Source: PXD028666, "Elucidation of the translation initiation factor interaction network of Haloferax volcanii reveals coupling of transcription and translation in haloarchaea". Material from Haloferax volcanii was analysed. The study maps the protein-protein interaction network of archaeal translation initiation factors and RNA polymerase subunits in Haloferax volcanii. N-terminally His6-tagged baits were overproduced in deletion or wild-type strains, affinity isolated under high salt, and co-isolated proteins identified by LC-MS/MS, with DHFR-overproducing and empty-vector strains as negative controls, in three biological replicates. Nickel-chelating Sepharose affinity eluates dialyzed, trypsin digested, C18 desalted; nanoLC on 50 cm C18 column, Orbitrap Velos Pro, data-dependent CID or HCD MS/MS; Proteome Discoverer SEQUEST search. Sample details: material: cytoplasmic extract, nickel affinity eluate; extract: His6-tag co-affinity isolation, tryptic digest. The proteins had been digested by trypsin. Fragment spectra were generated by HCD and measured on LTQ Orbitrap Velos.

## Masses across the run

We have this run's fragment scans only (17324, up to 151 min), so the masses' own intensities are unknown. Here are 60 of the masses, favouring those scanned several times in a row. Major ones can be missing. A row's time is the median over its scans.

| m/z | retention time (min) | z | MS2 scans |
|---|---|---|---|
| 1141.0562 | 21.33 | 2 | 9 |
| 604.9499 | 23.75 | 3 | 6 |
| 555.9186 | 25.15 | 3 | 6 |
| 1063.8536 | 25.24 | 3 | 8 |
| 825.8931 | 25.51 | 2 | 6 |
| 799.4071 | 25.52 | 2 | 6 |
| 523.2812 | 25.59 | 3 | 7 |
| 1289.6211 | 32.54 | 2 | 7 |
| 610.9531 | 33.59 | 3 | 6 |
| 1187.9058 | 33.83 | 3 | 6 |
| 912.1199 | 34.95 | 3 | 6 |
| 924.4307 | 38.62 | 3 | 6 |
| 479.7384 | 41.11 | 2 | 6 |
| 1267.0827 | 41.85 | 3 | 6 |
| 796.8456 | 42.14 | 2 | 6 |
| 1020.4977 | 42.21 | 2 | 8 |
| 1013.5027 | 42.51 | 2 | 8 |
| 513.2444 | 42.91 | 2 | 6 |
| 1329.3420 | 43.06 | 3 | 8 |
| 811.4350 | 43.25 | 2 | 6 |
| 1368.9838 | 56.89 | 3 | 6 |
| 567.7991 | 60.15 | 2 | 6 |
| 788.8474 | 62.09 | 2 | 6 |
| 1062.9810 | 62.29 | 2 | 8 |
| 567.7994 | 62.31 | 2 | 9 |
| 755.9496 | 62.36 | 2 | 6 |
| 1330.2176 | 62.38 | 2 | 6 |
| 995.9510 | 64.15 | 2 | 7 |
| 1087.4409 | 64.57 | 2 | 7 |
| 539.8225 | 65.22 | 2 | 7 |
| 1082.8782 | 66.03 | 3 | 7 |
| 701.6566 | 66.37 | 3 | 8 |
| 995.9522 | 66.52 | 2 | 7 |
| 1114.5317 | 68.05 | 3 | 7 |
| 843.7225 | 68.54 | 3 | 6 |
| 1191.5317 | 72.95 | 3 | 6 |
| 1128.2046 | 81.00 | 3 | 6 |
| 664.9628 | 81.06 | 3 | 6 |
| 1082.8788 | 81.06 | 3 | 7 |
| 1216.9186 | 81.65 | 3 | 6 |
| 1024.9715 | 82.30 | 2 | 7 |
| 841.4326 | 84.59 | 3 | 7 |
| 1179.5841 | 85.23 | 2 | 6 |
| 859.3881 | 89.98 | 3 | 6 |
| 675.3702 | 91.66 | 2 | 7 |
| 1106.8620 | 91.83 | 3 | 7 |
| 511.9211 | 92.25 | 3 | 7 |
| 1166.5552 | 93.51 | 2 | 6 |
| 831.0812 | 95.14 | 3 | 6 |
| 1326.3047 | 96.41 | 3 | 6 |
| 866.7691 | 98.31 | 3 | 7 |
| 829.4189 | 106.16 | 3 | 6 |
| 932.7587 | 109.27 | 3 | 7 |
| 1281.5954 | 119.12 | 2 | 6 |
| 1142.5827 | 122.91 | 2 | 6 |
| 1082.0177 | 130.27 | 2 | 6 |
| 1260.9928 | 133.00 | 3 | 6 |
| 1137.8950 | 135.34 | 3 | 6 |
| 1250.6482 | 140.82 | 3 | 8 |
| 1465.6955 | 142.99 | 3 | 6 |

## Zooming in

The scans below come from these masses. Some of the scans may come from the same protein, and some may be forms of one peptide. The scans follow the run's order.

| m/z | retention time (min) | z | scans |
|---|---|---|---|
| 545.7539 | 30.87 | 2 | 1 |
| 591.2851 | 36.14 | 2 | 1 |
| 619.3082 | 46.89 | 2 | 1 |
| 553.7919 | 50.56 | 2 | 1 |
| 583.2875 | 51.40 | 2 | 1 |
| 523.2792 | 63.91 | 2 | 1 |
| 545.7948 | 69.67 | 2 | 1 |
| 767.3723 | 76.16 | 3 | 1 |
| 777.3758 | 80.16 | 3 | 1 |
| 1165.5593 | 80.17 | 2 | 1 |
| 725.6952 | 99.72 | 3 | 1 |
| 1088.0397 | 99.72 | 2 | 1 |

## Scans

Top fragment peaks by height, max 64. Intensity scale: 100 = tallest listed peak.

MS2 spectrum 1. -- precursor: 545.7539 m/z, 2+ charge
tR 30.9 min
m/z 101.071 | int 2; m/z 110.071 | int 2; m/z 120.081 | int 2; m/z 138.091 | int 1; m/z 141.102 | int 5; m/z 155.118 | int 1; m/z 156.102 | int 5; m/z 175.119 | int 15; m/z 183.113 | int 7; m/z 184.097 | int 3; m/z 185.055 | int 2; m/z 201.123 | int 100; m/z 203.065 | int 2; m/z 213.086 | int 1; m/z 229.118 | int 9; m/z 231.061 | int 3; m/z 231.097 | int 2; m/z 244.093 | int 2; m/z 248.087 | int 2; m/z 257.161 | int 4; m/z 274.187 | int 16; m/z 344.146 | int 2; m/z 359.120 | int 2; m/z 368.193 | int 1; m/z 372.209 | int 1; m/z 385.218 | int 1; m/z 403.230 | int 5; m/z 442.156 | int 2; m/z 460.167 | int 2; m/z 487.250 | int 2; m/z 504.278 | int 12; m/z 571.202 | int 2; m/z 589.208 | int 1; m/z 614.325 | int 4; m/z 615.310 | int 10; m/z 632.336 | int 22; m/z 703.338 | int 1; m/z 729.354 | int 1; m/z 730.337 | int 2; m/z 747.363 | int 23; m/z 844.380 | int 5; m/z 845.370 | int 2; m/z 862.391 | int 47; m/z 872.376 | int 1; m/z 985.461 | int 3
Fragment annotation:
m/z 175.119: y1
m/z 274.187: y2
m/z 403.230: y3
m/z 504.278: y4
m/z 632.336: y5
m/z 747.363: y6
m/z 862.391: y7
m/z 229.118: b2
m/z 344.146: b3
m/z 257.161: y2-17
m/z 385.218: y3-18
m/z 487.250: y4-17
m/z 614.325: y5-18
m/z 615.310: y5-17
m/z 729.354: y6-18
m/z 730.337: y6-17
m/z 844.380: y7-18
m/z 845.370: y7-17
m/z 201.123: a2
m/z 203.065: internal DD-28
m/z 213.086: internal TE-18
m/z 231.061: internal DD
m/z 231.097: internal TE
m/z 244.093: internal DQ
m/z 359.120: internal DDQ
m/z 460.167: internal DDQT
m/z 101.071: imm(Q)
Candidate: DLDDQTEVR, confident

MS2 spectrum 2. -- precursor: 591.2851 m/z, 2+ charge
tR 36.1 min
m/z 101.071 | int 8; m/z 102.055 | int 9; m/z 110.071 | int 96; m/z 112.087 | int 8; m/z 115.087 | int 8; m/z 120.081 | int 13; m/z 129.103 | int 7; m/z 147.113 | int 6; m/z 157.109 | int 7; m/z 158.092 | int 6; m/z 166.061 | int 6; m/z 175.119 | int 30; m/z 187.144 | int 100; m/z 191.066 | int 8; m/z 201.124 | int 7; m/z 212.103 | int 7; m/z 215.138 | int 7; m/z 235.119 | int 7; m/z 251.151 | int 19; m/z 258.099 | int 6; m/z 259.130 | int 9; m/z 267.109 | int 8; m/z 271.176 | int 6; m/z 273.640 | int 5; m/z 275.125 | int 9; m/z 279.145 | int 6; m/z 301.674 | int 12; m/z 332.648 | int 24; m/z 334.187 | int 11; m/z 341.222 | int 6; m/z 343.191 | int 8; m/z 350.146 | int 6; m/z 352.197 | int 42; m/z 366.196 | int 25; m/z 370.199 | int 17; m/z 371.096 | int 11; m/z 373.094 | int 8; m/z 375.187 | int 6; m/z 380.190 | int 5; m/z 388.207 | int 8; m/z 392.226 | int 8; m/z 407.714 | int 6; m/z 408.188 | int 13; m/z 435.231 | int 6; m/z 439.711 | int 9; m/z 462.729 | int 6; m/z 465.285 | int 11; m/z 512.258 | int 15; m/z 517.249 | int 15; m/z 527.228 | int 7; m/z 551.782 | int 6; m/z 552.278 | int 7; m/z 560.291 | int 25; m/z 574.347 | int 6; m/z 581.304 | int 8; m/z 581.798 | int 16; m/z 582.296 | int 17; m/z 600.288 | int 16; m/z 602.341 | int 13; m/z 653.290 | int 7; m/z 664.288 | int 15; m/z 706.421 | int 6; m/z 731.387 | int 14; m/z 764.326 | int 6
Fragment annotation:
m/z 191.066: y2
m/z 215.138: b2
m/z 352.197: b3
m/z 465.285: b4
m/z 602.341: b5
m/z 301.674: b5(2+)
m/z 731.387: b6
m/z 366.196: b6(2+)
m/z 439.711: b7(2+)
m/z 653.290: y6-64
m/z 350.146: y6-18(2+)
m/z 334.187: b3-18
m/z 187.144: a2
m/z 574.347: a5
m/z 251.151: internal IH
m/z 267.109: internal HE
m/z 380.190: internal LHE
m/z 388.207: internal HLH
m/z 517.249: internal HLHE
m/z 527.228: internal LHEM(+15.99)
m/z 102.055: imm(E)
m/z 110.071: imm(H)
Candidate: TIHLHEM(+15.99)IDG, confident

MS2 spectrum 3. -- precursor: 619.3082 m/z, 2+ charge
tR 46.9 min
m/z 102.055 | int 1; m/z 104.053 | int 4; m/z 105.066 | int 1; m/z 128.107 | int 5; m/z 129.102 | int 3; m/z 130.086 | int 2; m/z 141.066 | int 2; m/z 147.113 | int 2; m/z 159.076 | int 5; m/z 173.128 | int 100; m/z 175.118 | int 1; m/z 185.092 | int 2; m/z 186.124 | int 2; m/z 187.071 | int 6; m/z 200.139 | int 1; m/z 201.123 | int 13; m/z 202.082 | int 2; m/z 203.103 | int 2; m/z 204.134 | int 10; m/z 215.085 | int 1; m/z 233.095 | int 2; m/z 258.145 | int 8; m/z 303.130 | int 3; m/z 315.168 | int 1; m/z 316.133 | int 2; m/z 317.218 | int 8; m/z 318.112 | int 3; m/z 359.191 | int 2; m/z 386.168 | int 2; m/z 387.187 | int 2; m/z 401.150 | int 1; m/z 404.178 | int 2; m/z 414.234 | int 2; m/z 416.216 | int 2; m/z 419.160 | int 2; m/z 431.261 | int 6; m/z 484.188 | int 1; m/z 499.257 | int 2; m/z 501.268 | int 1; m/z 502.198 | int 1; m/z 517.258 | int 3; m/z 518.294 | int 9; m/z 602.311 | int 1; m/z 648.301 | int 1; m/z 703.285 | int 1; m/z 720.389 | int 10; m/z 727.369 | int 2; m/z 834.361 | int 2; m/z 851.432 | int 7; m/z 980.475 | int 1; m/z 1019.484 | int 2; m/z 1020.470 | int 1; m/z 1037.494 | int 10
Fragment annotation:
m/z 147.113: y1
m/z 204.134: y2
m/z 317.218: y3
m/z 431.261: y4
m/z 518.294: y5
m/z 720.389: y7
m/z 851.432: y8
m/z 980.475: y9
m/z 1037.494: y10
m/z 201.123: b2
m/z 258.145: b3
m/z 387.187: b4
m/z 129.102: y1-18
m/z 130.086: y1-17
m/z 186.124: y2-18
m/z 414.234: y4-17
m/z 501.268: y5-17
m/z 602.311: y6-17
m/z 1019.484: y10-18
m/z 1020.470: y10-17
m/z 173.128: a2
m/z 359.191: a4
m/z 159.076: internal GE-28
m/z 185.092: internal TT-18
m/z 187.071: internal GE
m/z 202.082: internal SN
m/z 203.103: internal TT
m/z 215.085: internal MT-18
m/z 233.095: internal MT
m/z 303.130: internal TSN
m/z 315.168: internal SNL
m/z 318.112: internal GEM
m/z 404.178: internal TTSN
m/z 416.216: internal TSNL
m/z 419.160: internal GEMT
m/z 102.055: imm(E)
m/z 104.053: imm(M)
Candidate: SIGEMTTSNLGK, confident

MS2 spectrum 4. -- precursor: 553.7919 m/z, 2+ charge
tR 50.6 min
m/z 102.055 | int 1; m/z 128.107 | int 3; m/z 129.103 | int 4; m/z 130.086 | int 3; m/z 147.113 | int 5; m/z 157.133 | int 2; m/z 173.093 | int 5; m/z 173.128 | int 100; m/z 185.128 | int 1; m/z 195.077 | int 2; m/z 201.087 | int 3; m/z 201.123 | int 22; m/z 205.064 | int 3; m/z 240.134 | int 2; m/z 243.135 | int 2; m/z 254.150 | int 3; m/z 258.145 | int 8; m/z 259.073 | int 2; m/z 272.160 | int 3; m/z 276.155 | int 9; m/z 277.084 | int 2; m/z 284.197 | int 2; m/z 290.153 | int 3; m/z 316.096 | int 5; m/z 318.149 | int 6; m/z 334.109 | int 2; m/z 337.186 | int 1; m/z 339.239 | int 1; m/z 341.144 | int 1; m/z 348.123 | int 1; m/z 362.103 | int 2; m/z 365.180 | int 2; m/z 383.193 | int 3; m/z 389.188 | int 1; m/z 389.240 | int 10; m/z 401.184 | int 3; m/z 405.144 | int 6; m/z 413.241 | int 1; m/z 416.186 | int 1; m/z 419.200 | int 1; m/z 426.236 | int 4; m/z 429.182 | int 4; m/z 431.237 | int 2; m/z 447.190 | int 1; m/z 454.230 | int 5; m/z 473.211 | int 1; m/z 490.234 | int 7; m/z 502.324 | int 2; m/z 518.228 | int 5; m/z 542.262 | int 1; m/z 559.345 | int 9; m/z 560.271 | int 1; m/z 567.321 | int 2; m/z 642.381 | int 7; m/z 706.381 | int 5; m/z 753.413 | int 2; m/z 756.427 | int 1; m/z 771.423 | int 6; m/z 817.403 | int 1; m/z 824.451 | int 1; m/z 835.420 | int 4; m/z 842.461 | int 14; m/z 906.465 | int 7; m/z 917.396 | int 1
Fragment annotation:
m/z 147.113: y1
m/z 276.155: y2
m/z 389.240: y3
m/z 502.324: y4
m/z 559.345: y5
m/z 706.381: y6
m/z 835.420: y7
m/z 906.465: y8
m/z 201.123: b2
m/z 272.160: b3
m/z 129.103: y1-18
m/z 130.086: y1-17
m/z 258.145: y2-18
m/z 642.381: y6-64
m/z 771.423: y7-64
m/z 842.461: y8-64
m/z 254.150: b3-18
m/z 383.193: b4-18
m/z 173.128: a2
m/z 157.133: internal LA-28
m/z 173.093: internal AE-28
m/z 185.128: internal LA
m/z 201.087: internal AE
m/z 205.064: internal M(+15.99)G
m/z 243.135: internal IE
m/z 259.073: internal EM(+15.99)-18
m/z 277.084: internal EM(+15.99)
m/z 284.197: internal GLI
m/z 316.096: internal EM(+15.99)G-18
m/z 318.149: internal M(+15.99)GL
m/z 334.109: internal EM(+15.99)G
m/z 348.123: internal AEM(+15.99)
m/z 405.144: internal AEM(+15.99)G
m/z 413.241: internal GLIE
m/z 447.190: internal EM(+15.99)GL
m/z 102.055: imm(E)
Candidate: SLAEM(+15.99)GLIEK, confident

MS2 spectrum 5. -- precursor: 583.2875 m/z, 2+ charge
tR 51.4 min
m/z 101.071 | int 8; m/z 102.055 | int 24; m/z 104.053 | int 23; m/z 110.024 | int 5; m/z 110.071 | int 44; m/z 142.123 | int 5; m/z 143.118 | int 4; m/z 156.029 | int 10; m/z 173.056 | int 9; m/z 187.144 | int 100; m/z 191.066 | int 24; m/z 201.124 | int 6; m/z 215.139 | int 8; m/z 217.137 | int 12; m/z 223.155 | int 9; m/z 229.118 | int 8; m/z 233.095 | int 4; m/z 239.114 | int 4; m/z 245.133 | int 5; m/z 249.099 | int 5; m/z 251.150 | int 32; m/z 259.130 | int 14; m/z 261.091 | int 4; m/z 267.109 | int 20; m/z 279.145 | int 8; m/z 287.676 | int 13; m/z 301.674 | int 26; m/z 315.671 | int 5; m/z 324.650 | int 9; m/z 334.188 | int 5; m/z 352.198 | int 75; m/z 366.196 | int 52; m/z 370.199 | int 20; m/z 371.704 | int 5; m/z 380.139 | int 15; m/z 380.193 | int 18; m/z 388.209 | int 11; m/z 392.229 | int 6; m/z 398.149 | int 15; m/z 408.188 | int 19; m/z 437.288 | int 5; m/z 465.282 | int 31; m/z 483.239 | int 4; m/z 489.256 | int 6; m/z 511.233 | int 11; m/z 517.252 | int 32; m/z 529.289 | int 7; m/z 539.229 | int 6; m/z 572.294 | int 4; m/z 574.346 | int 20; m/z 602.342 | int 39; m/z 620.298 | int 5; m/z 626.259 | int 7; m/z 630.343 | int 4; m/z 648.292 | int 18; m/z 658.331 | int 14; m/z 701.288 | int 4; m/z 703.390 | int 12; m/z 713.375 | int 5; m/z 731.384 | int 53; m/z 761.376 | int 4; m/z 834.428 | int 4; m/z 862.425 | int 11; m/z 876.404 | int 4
Relative to scan 2, this peptide measures about 16.00 Da lighter. Recurring here: that scan's b2, b3, b4, b5, b5(2+), b6, b6(2+) and y2.
Fragment annotation:
m/z 191.066: y2
m/z 701.288: y6
m/z 215.139: b2
m/z 352.198: b3
m/z 465.282: b4
m/z 602.342: b5
m/z 301.674: b5(2+)
m/z 731.384: b6
m/z 366.196: b6(2+)
m/z 862.425: b7
m/z 173.056: y2-18
m/z 334.188: b3-18
m/z 713.375: b6-18
m/z 187.144: a2
m/z 437.288: a4
m/z 574.346: a5
m/z 703.390: a6
m/z 834.428: a7
m/z 201.124: internal ID-28
m/z 217.137: internal MI-28
m/z 223.155: internal IH-28
m/z 229.118: internal ID
m/z 233.095: internal EM-28
m/z 239.114: internal HE-28
m/z 245.133: internal MI
m/z 249.099: internal HE-18
m/z 251.150: internal IH
m/z 261.091: internal EM
m/z 267.109: internal HE
m/z 380.139: internal HEM-18
m/z 380.193: internal LHE
m/z 388.209: internal HLH
m/z 398.149: internal HEM
m/z 511.233: internal LHEM
m/z 517.252: internal HLHE
m/z 102.055: imm(E)
m/z 104.053: imm(M)
m/z 110.071: imm(H)
Candidate: TIHLHEMIDG, confident

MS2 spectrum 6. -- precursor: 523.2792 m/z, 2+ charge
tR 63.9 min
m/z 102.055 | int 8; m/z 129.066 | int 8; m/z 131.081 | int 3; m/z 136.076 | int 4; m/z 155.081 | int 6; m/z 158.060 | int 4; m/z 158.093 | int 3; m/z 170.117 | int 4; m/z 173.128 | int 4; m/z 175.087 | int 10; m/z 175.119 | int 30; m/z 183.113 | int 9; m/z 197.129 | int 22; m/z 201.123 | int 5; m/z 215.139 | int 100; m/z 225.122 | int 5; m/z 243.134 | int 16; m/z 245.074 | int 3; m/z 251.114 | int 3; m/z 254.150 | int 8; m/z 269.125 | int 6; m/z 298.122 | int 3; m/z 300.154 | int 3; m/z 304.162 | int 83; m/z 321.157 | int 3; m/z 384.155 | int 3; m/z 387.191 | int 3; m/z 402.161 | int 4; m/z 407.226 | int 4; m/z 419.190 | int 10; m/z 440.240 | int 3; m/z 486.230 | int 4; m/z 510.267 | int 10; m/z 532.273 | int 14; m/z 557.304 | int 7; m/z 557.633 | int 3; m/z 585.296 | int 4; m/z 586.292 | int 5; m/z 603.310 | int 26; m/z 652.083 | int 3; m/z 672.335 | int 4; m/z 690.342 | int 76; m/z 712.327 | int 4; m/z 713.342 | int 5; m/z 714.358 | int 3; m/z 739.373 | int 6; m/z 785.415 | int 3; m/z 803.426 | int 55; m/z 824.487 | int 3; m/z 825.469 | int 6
Fragment annotation:
m/z 175.119: y1
m/z 304.162: y2
m/z 419.190: y3
m/z 532.273: y4
m/z 603.310: y5
m/z 690.342: y6
m/z 803.426: y7
m/z 243.134: b2
m/z 158.093: y1-17
m/z 402.161: y3-17
m/z 585.296: y5-18
m/z 672.335: y6-18
m/z 785.415: y7-18
m/z 225.122: b2-18
m/z 102.055: a1
m/z 215.139: a2
m/z 173.128: internal LS-28
m/z 183.113: internal LS-18
m/z 201.123: internal LS
m/z 300.154: internal ALD
Candidate: EILSALDER, confident

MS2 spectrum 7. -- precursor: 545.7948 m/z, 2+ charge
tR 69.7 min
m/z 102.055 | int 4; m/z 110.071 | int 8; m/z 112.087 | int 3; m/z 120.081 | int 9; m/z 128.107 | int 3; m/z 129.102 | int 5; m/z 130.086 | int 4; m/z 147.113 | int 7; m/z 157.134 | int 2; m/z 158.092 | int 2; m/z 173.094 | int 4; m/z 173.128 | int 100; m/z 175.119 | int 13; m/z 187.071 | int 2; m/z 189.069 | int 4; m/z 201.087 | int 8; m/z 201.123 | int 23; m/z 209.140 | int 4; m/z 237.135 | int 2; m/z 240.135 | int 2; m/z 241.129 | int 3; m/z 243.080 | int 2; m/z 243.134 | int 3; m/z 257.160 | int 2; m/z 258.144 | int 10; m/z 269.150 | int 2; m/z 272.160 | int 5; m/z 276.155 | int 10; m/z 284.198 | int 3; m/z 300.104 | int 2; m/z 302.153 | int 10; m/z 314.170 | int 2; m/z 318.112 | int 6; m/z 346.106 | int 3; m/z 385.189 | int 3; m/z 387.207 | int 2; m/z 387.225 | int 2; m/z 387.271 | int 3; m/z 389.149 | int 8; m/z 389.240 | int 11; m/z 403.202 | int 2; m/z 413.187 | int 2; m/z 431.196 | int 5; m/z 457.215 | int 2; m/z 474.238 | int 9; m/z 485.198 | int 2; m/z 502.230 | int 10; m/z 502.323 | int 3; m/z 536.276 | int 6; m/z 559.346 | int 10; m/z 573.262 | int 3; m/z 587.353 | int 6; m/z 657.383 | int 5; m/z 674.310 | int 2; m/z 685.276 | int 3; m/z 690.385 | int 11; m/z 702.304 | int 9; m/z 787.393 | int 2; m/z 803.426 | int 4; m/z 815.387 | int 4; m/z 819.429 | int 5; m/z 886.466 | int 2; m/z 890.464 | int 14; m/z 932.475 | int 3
Against scan 4, the neutral mass is about 15.99 Da lighter. Recurring here: scan 4's b2, b3, y1, y2, y3, y4 and y5. Moved by the same mass: scan 4's y6 to 690.385, y7 to 819.429, y8 to 890.464.
Fragment annotation:
m/z 147.113: y1
m/z 276.155: y2
m/z 389.240: y3
m/z 502.323: y4
m/z 559.346: y5
m/z 690.385: y6
m/z 819.429: y7
m/z 890.464: y8
m/z 201.123: b2
m/z 272.160: b3
m/z 129.102: y1-18
m/z 130.086: y1-17
m/z 258.144: y2-18
m/z 173.128: a2
m/z 173.094: internal AE-28
m/z 189.069: internal MG
m/z 201.087: internal AE
m/z 243.134: internal IE
m/z 284.198: internal GLI
m/z 300.104: internal EMG-18
m/z 302.153: internal MGL
m/z 314.170: internal LAE
m/z 318.112: internal EMG
m/z 389.149: internal AEMG
m/z 431.196: internal EMGL
m/z 102.055: imm(E)
Candidate: SLAEMGLIEK, confident

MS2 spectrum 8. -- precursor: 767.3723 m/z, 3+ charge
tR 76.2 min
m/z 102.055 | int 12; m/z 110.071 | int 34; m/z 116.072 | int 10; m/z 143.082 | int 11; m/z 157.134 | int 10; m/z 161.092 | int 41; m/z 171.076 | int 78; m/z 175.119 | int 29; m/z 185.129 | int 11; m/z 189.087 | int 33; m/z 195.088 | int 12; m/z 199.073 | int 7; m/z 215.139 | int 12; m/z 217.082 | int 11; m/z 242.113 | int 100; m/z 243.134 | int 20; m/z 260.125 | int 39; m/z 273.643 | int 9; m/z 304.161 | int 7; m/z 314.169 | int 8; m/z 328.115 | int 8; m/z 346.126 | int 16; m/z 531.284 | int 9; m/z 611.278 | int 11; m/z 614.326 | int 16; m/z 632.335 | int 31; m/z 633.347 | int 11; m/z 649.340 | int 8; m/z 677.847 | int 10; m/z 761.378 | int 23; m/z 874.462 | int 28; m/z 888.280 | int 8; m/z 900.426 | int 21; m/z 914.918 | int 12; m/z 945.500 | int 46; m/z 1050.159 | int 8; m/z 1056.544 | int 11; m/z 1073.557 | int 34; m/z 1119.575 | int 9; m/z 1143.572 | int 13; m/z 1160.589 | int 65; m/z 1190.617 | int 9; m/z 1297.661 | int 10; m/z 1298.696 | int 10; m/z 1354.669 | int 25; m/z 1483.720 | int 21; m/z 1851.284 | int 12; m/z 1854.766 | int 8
Fragment annotation:
m/z 175.119: y1
m/z 304.161: y2
m/z 531.284: y4
m/z 632.335: y5
m/z 761.378: y6
m/z 874.462: y7
m/z 945.500: y8
m/z 1073.557: y9
m/z 1160.589: y10
m/z 1354.669: y12
m/z 1483.720: y13
m/z 189.087: b2
m/z 260.125: b3
m/z 614.326: y5-18
m/z 1143.572: y10-17
m/z 171.076: b2-18
m/z 242.113: b3-18
m/z 161.092: a2
m/z 157.134: internal AL-28
m/z 185.129: internal AL
m/z 195.088: internal GH
m/z 199.073: internal ES-18
m/z 215.139: internal TL
m/z 217.082: internal ES
m/z 243.134: internal LE
m/z 314.169: internal ALE
m/z 328.115: internal ESE-18
m/z 346.126: internal ESE
m/z 102.055: imm(E)
m/z 110.071: imm(H)
Candidate: TSALESEVEGHSQALETLNER, confident

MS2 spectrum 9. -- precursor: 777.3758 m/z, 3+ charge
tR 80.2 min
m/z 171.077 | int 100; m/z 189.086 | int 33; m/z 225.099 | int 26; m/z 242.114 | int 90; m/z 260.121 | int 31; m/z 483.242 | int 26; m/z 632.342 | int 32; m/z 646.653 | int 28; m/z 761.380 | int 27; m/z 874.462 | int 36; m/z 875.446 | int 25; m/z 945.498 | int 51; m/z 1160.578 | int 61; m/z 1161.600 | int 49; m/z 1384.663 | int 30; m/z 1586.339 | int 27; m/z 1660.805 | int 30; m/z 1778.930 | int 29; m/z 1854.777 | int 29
Fragment annotation:
m/z 632.342: y5
m/z 761.380: y6
m/z 874.462: y7
m/z 945.498: y8
m/z 1160.578: y10
m/z 1384.663: y12
m/z 189.086: b2
m/z 260.121: b3
m/z 171.077: b2-18
m/z 242.114: b3-18
m/z 225.099: internal SH
Candidate: TSALESEVESHSQALETLNER, probable

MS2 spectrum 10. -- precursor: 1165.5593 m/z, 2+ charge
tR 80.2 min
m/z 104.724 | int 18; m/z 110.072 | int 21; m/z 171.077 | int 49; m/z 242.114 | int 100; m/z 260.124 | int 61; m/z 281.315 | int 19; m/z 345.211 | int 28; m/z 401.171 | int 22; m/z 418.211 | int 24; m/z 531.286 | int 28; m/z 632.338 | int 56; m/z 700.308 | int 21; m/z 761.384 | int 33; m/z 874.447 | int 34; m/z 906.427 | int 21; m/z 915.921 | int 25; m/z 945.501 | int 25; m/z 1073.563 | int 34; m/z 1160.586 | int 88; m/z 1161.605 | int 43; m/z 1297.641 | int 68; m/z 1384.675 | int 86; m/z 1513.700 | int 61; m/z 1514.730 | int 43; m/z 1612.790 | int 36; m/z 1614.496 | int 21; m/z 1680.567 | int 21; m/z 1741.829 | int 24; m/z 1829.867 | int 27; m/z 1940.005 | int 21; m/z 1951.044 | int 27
The same neutral mass as scan 9, in a different charge state and at about the same time. Shared peaks include scan 9's b3, y5, y6, y7, y8, y10 and y12.
Fragment annotation:
m/z 418.211: y3
m/z 531.286: y4
m/z 632.338: y5
m/z 761.384: y6
m/z 874.447: y7
m/z 945.501: y8
m/z 1073.563: y9
m/z 1160.586: y10
m/z 1297.641: y11
m/z 1384.675: y12
m/z 1513.700: y13
m/z 1612.790: y14
m/z 1741.829: y15
m/z 260.124: b3
m/z 401.171: y3-17
m/z 906.427: y16-17(2+)
m/z 171.077: b2-18
m/z 242.114: b3-18
m/z 700.308: b7-18
m/z 110.072: imm(H)
Candidate: TSALESEVESHSQALETLNER, confident

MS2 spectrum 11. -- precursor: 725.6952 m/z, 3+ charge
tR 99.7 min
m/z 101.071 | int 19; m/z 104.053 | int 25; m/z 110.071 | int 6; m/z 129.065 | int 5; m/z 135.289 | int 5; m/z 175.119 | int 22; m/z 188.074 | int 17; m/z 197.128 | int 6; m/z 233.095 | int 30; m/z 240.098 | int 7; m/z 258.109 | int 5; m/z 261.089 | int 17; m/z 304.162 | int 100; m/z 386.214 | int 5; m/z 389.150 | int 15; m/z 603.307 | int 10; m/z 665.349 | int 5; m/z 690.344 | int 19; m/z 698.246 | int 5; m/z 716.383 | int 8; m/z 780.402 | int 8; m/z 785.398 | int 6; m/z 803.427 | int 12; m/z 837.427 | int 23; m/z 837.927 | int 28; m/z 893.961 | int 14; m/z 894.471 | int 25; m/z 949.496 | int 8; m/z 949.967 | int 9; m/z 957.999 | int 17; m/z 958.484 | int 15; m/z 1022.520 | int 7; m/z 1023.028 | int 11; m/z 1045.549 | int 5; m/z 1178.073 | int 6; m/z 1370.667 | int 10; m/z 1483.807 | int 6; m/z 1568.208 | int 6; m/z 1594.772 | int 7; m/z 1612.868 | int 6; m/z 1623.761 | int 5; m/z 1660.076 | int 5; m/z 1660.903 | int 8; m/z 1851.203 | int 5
Compared with scan 6, this peptide measures about 1129.52 Da heavier. The peaks in common include that scan's y1, y2, y5, y6 and y7.
Fragment annotation:
m/z 175.119: y1
m/z 304.162: y2
m/z 603.307: y5
m/z 690.344: y6
m/z 803.427: y7
m/z 1045.549: y9
m/z 780.402: y13(2+)
m/z 837.427: y14(2+)
m/z 893.961: y15(2+)
m/z 957.999: y16(2+)
m/z 1022.520: y17(2+)
m/z 261.089: b2
m/z 389.150: b3
m/z 949.496: y16-17(2+)
m/z 233.095: a2
m/z 240.098: internal EQ-18
m/z 258.109: internal EQ
m/z 386.214: internal TQR
m/z 101.071: imm(Q)
m/z 104.053: imm(M)
m/z 837.927: y14(2+)+i
m/z 894.471: y15(2+)+i
m/z 1023.028: y17(2+)+i
Candidate: MEQLNETQREILSALDER, confident

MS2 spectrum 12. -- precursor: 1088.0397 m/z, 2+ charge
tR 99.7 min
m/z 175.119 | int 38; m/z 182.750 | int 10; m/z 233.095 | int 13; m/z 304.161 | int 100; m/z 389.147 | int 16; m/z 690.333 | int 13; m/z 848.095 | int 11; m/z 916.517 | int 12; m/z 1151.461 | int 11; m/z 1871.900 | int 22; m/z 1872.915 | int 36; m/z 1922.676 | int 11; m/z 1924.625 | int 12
Same neutral mass as scan 11, at another charge and at about the same time. The peaks in common include that scan's b3, y1, y2 and y6.
Fragment annotation:
m/z 175.119: y1
m/z 304.161: y2
m/z 690.333: y6
m/z 916.517: y8
m/z 389.147: b3
m/z 1871.900: b16
m/z 233.095: a2
m/z 1872.915: b16+i
Candidate: MEQLNETQREILSALDER, probable

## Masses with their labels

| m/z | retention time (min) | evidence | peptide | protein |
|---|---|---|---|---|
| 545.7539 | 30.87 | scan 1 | DLDDQTEVR | HTH domain protein (D4H0G1) |
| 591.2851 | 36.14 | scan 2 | TIHLHEM(+15.99)IDG | a variant or close relative of HTH domain protein (D4H0G1) |
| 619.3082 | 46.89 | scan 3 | SIGEMTTSNLGK | HTH domain protein (D4H0G1) |
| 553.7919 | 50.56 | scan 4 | SLAEM(+15.99)GLIEK | HTH domain protein (D4H0G1) |
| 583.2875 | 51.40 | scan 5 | TIHLHEMIDG | a variant or close relative of HTH domain protein (D4H0G1) |
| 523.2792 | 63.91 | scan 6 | EILSALDER | HTH domain protein (D4H0G1) |
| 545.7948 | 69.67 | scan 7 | SLAEMGLIEK | HTH domain protein (D4H0G1) |
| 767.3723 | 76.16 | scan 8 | TSALESEVEGHSQALETLNER | HTH domain protein (D4H0G1) |
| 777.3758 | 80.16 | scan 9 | TSALESEVESHSQALETLNER | a variant or close relative of HTH domain protein (D4H0G1) |
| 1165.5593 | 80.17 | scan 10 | TSALESEVESHSQALETLNER | a variant or close relative of HTH domain protein (D4H0G1) |
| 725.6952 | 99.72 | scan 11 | MEQLNETQREILSALDER | HTH domain protein (D4H0G1) |
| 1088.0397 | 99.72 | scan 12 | MEQLNETQREILSALDER | HTH domain protein (D4H0G1) |

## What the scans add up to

- Scans 1, 2, 3, 4, 5, 6, 7, 8, 9, 10, 11 and 12: 8 peptides of HTH domain protein (HVO_C0081, D4H0G1) or of its close relatives.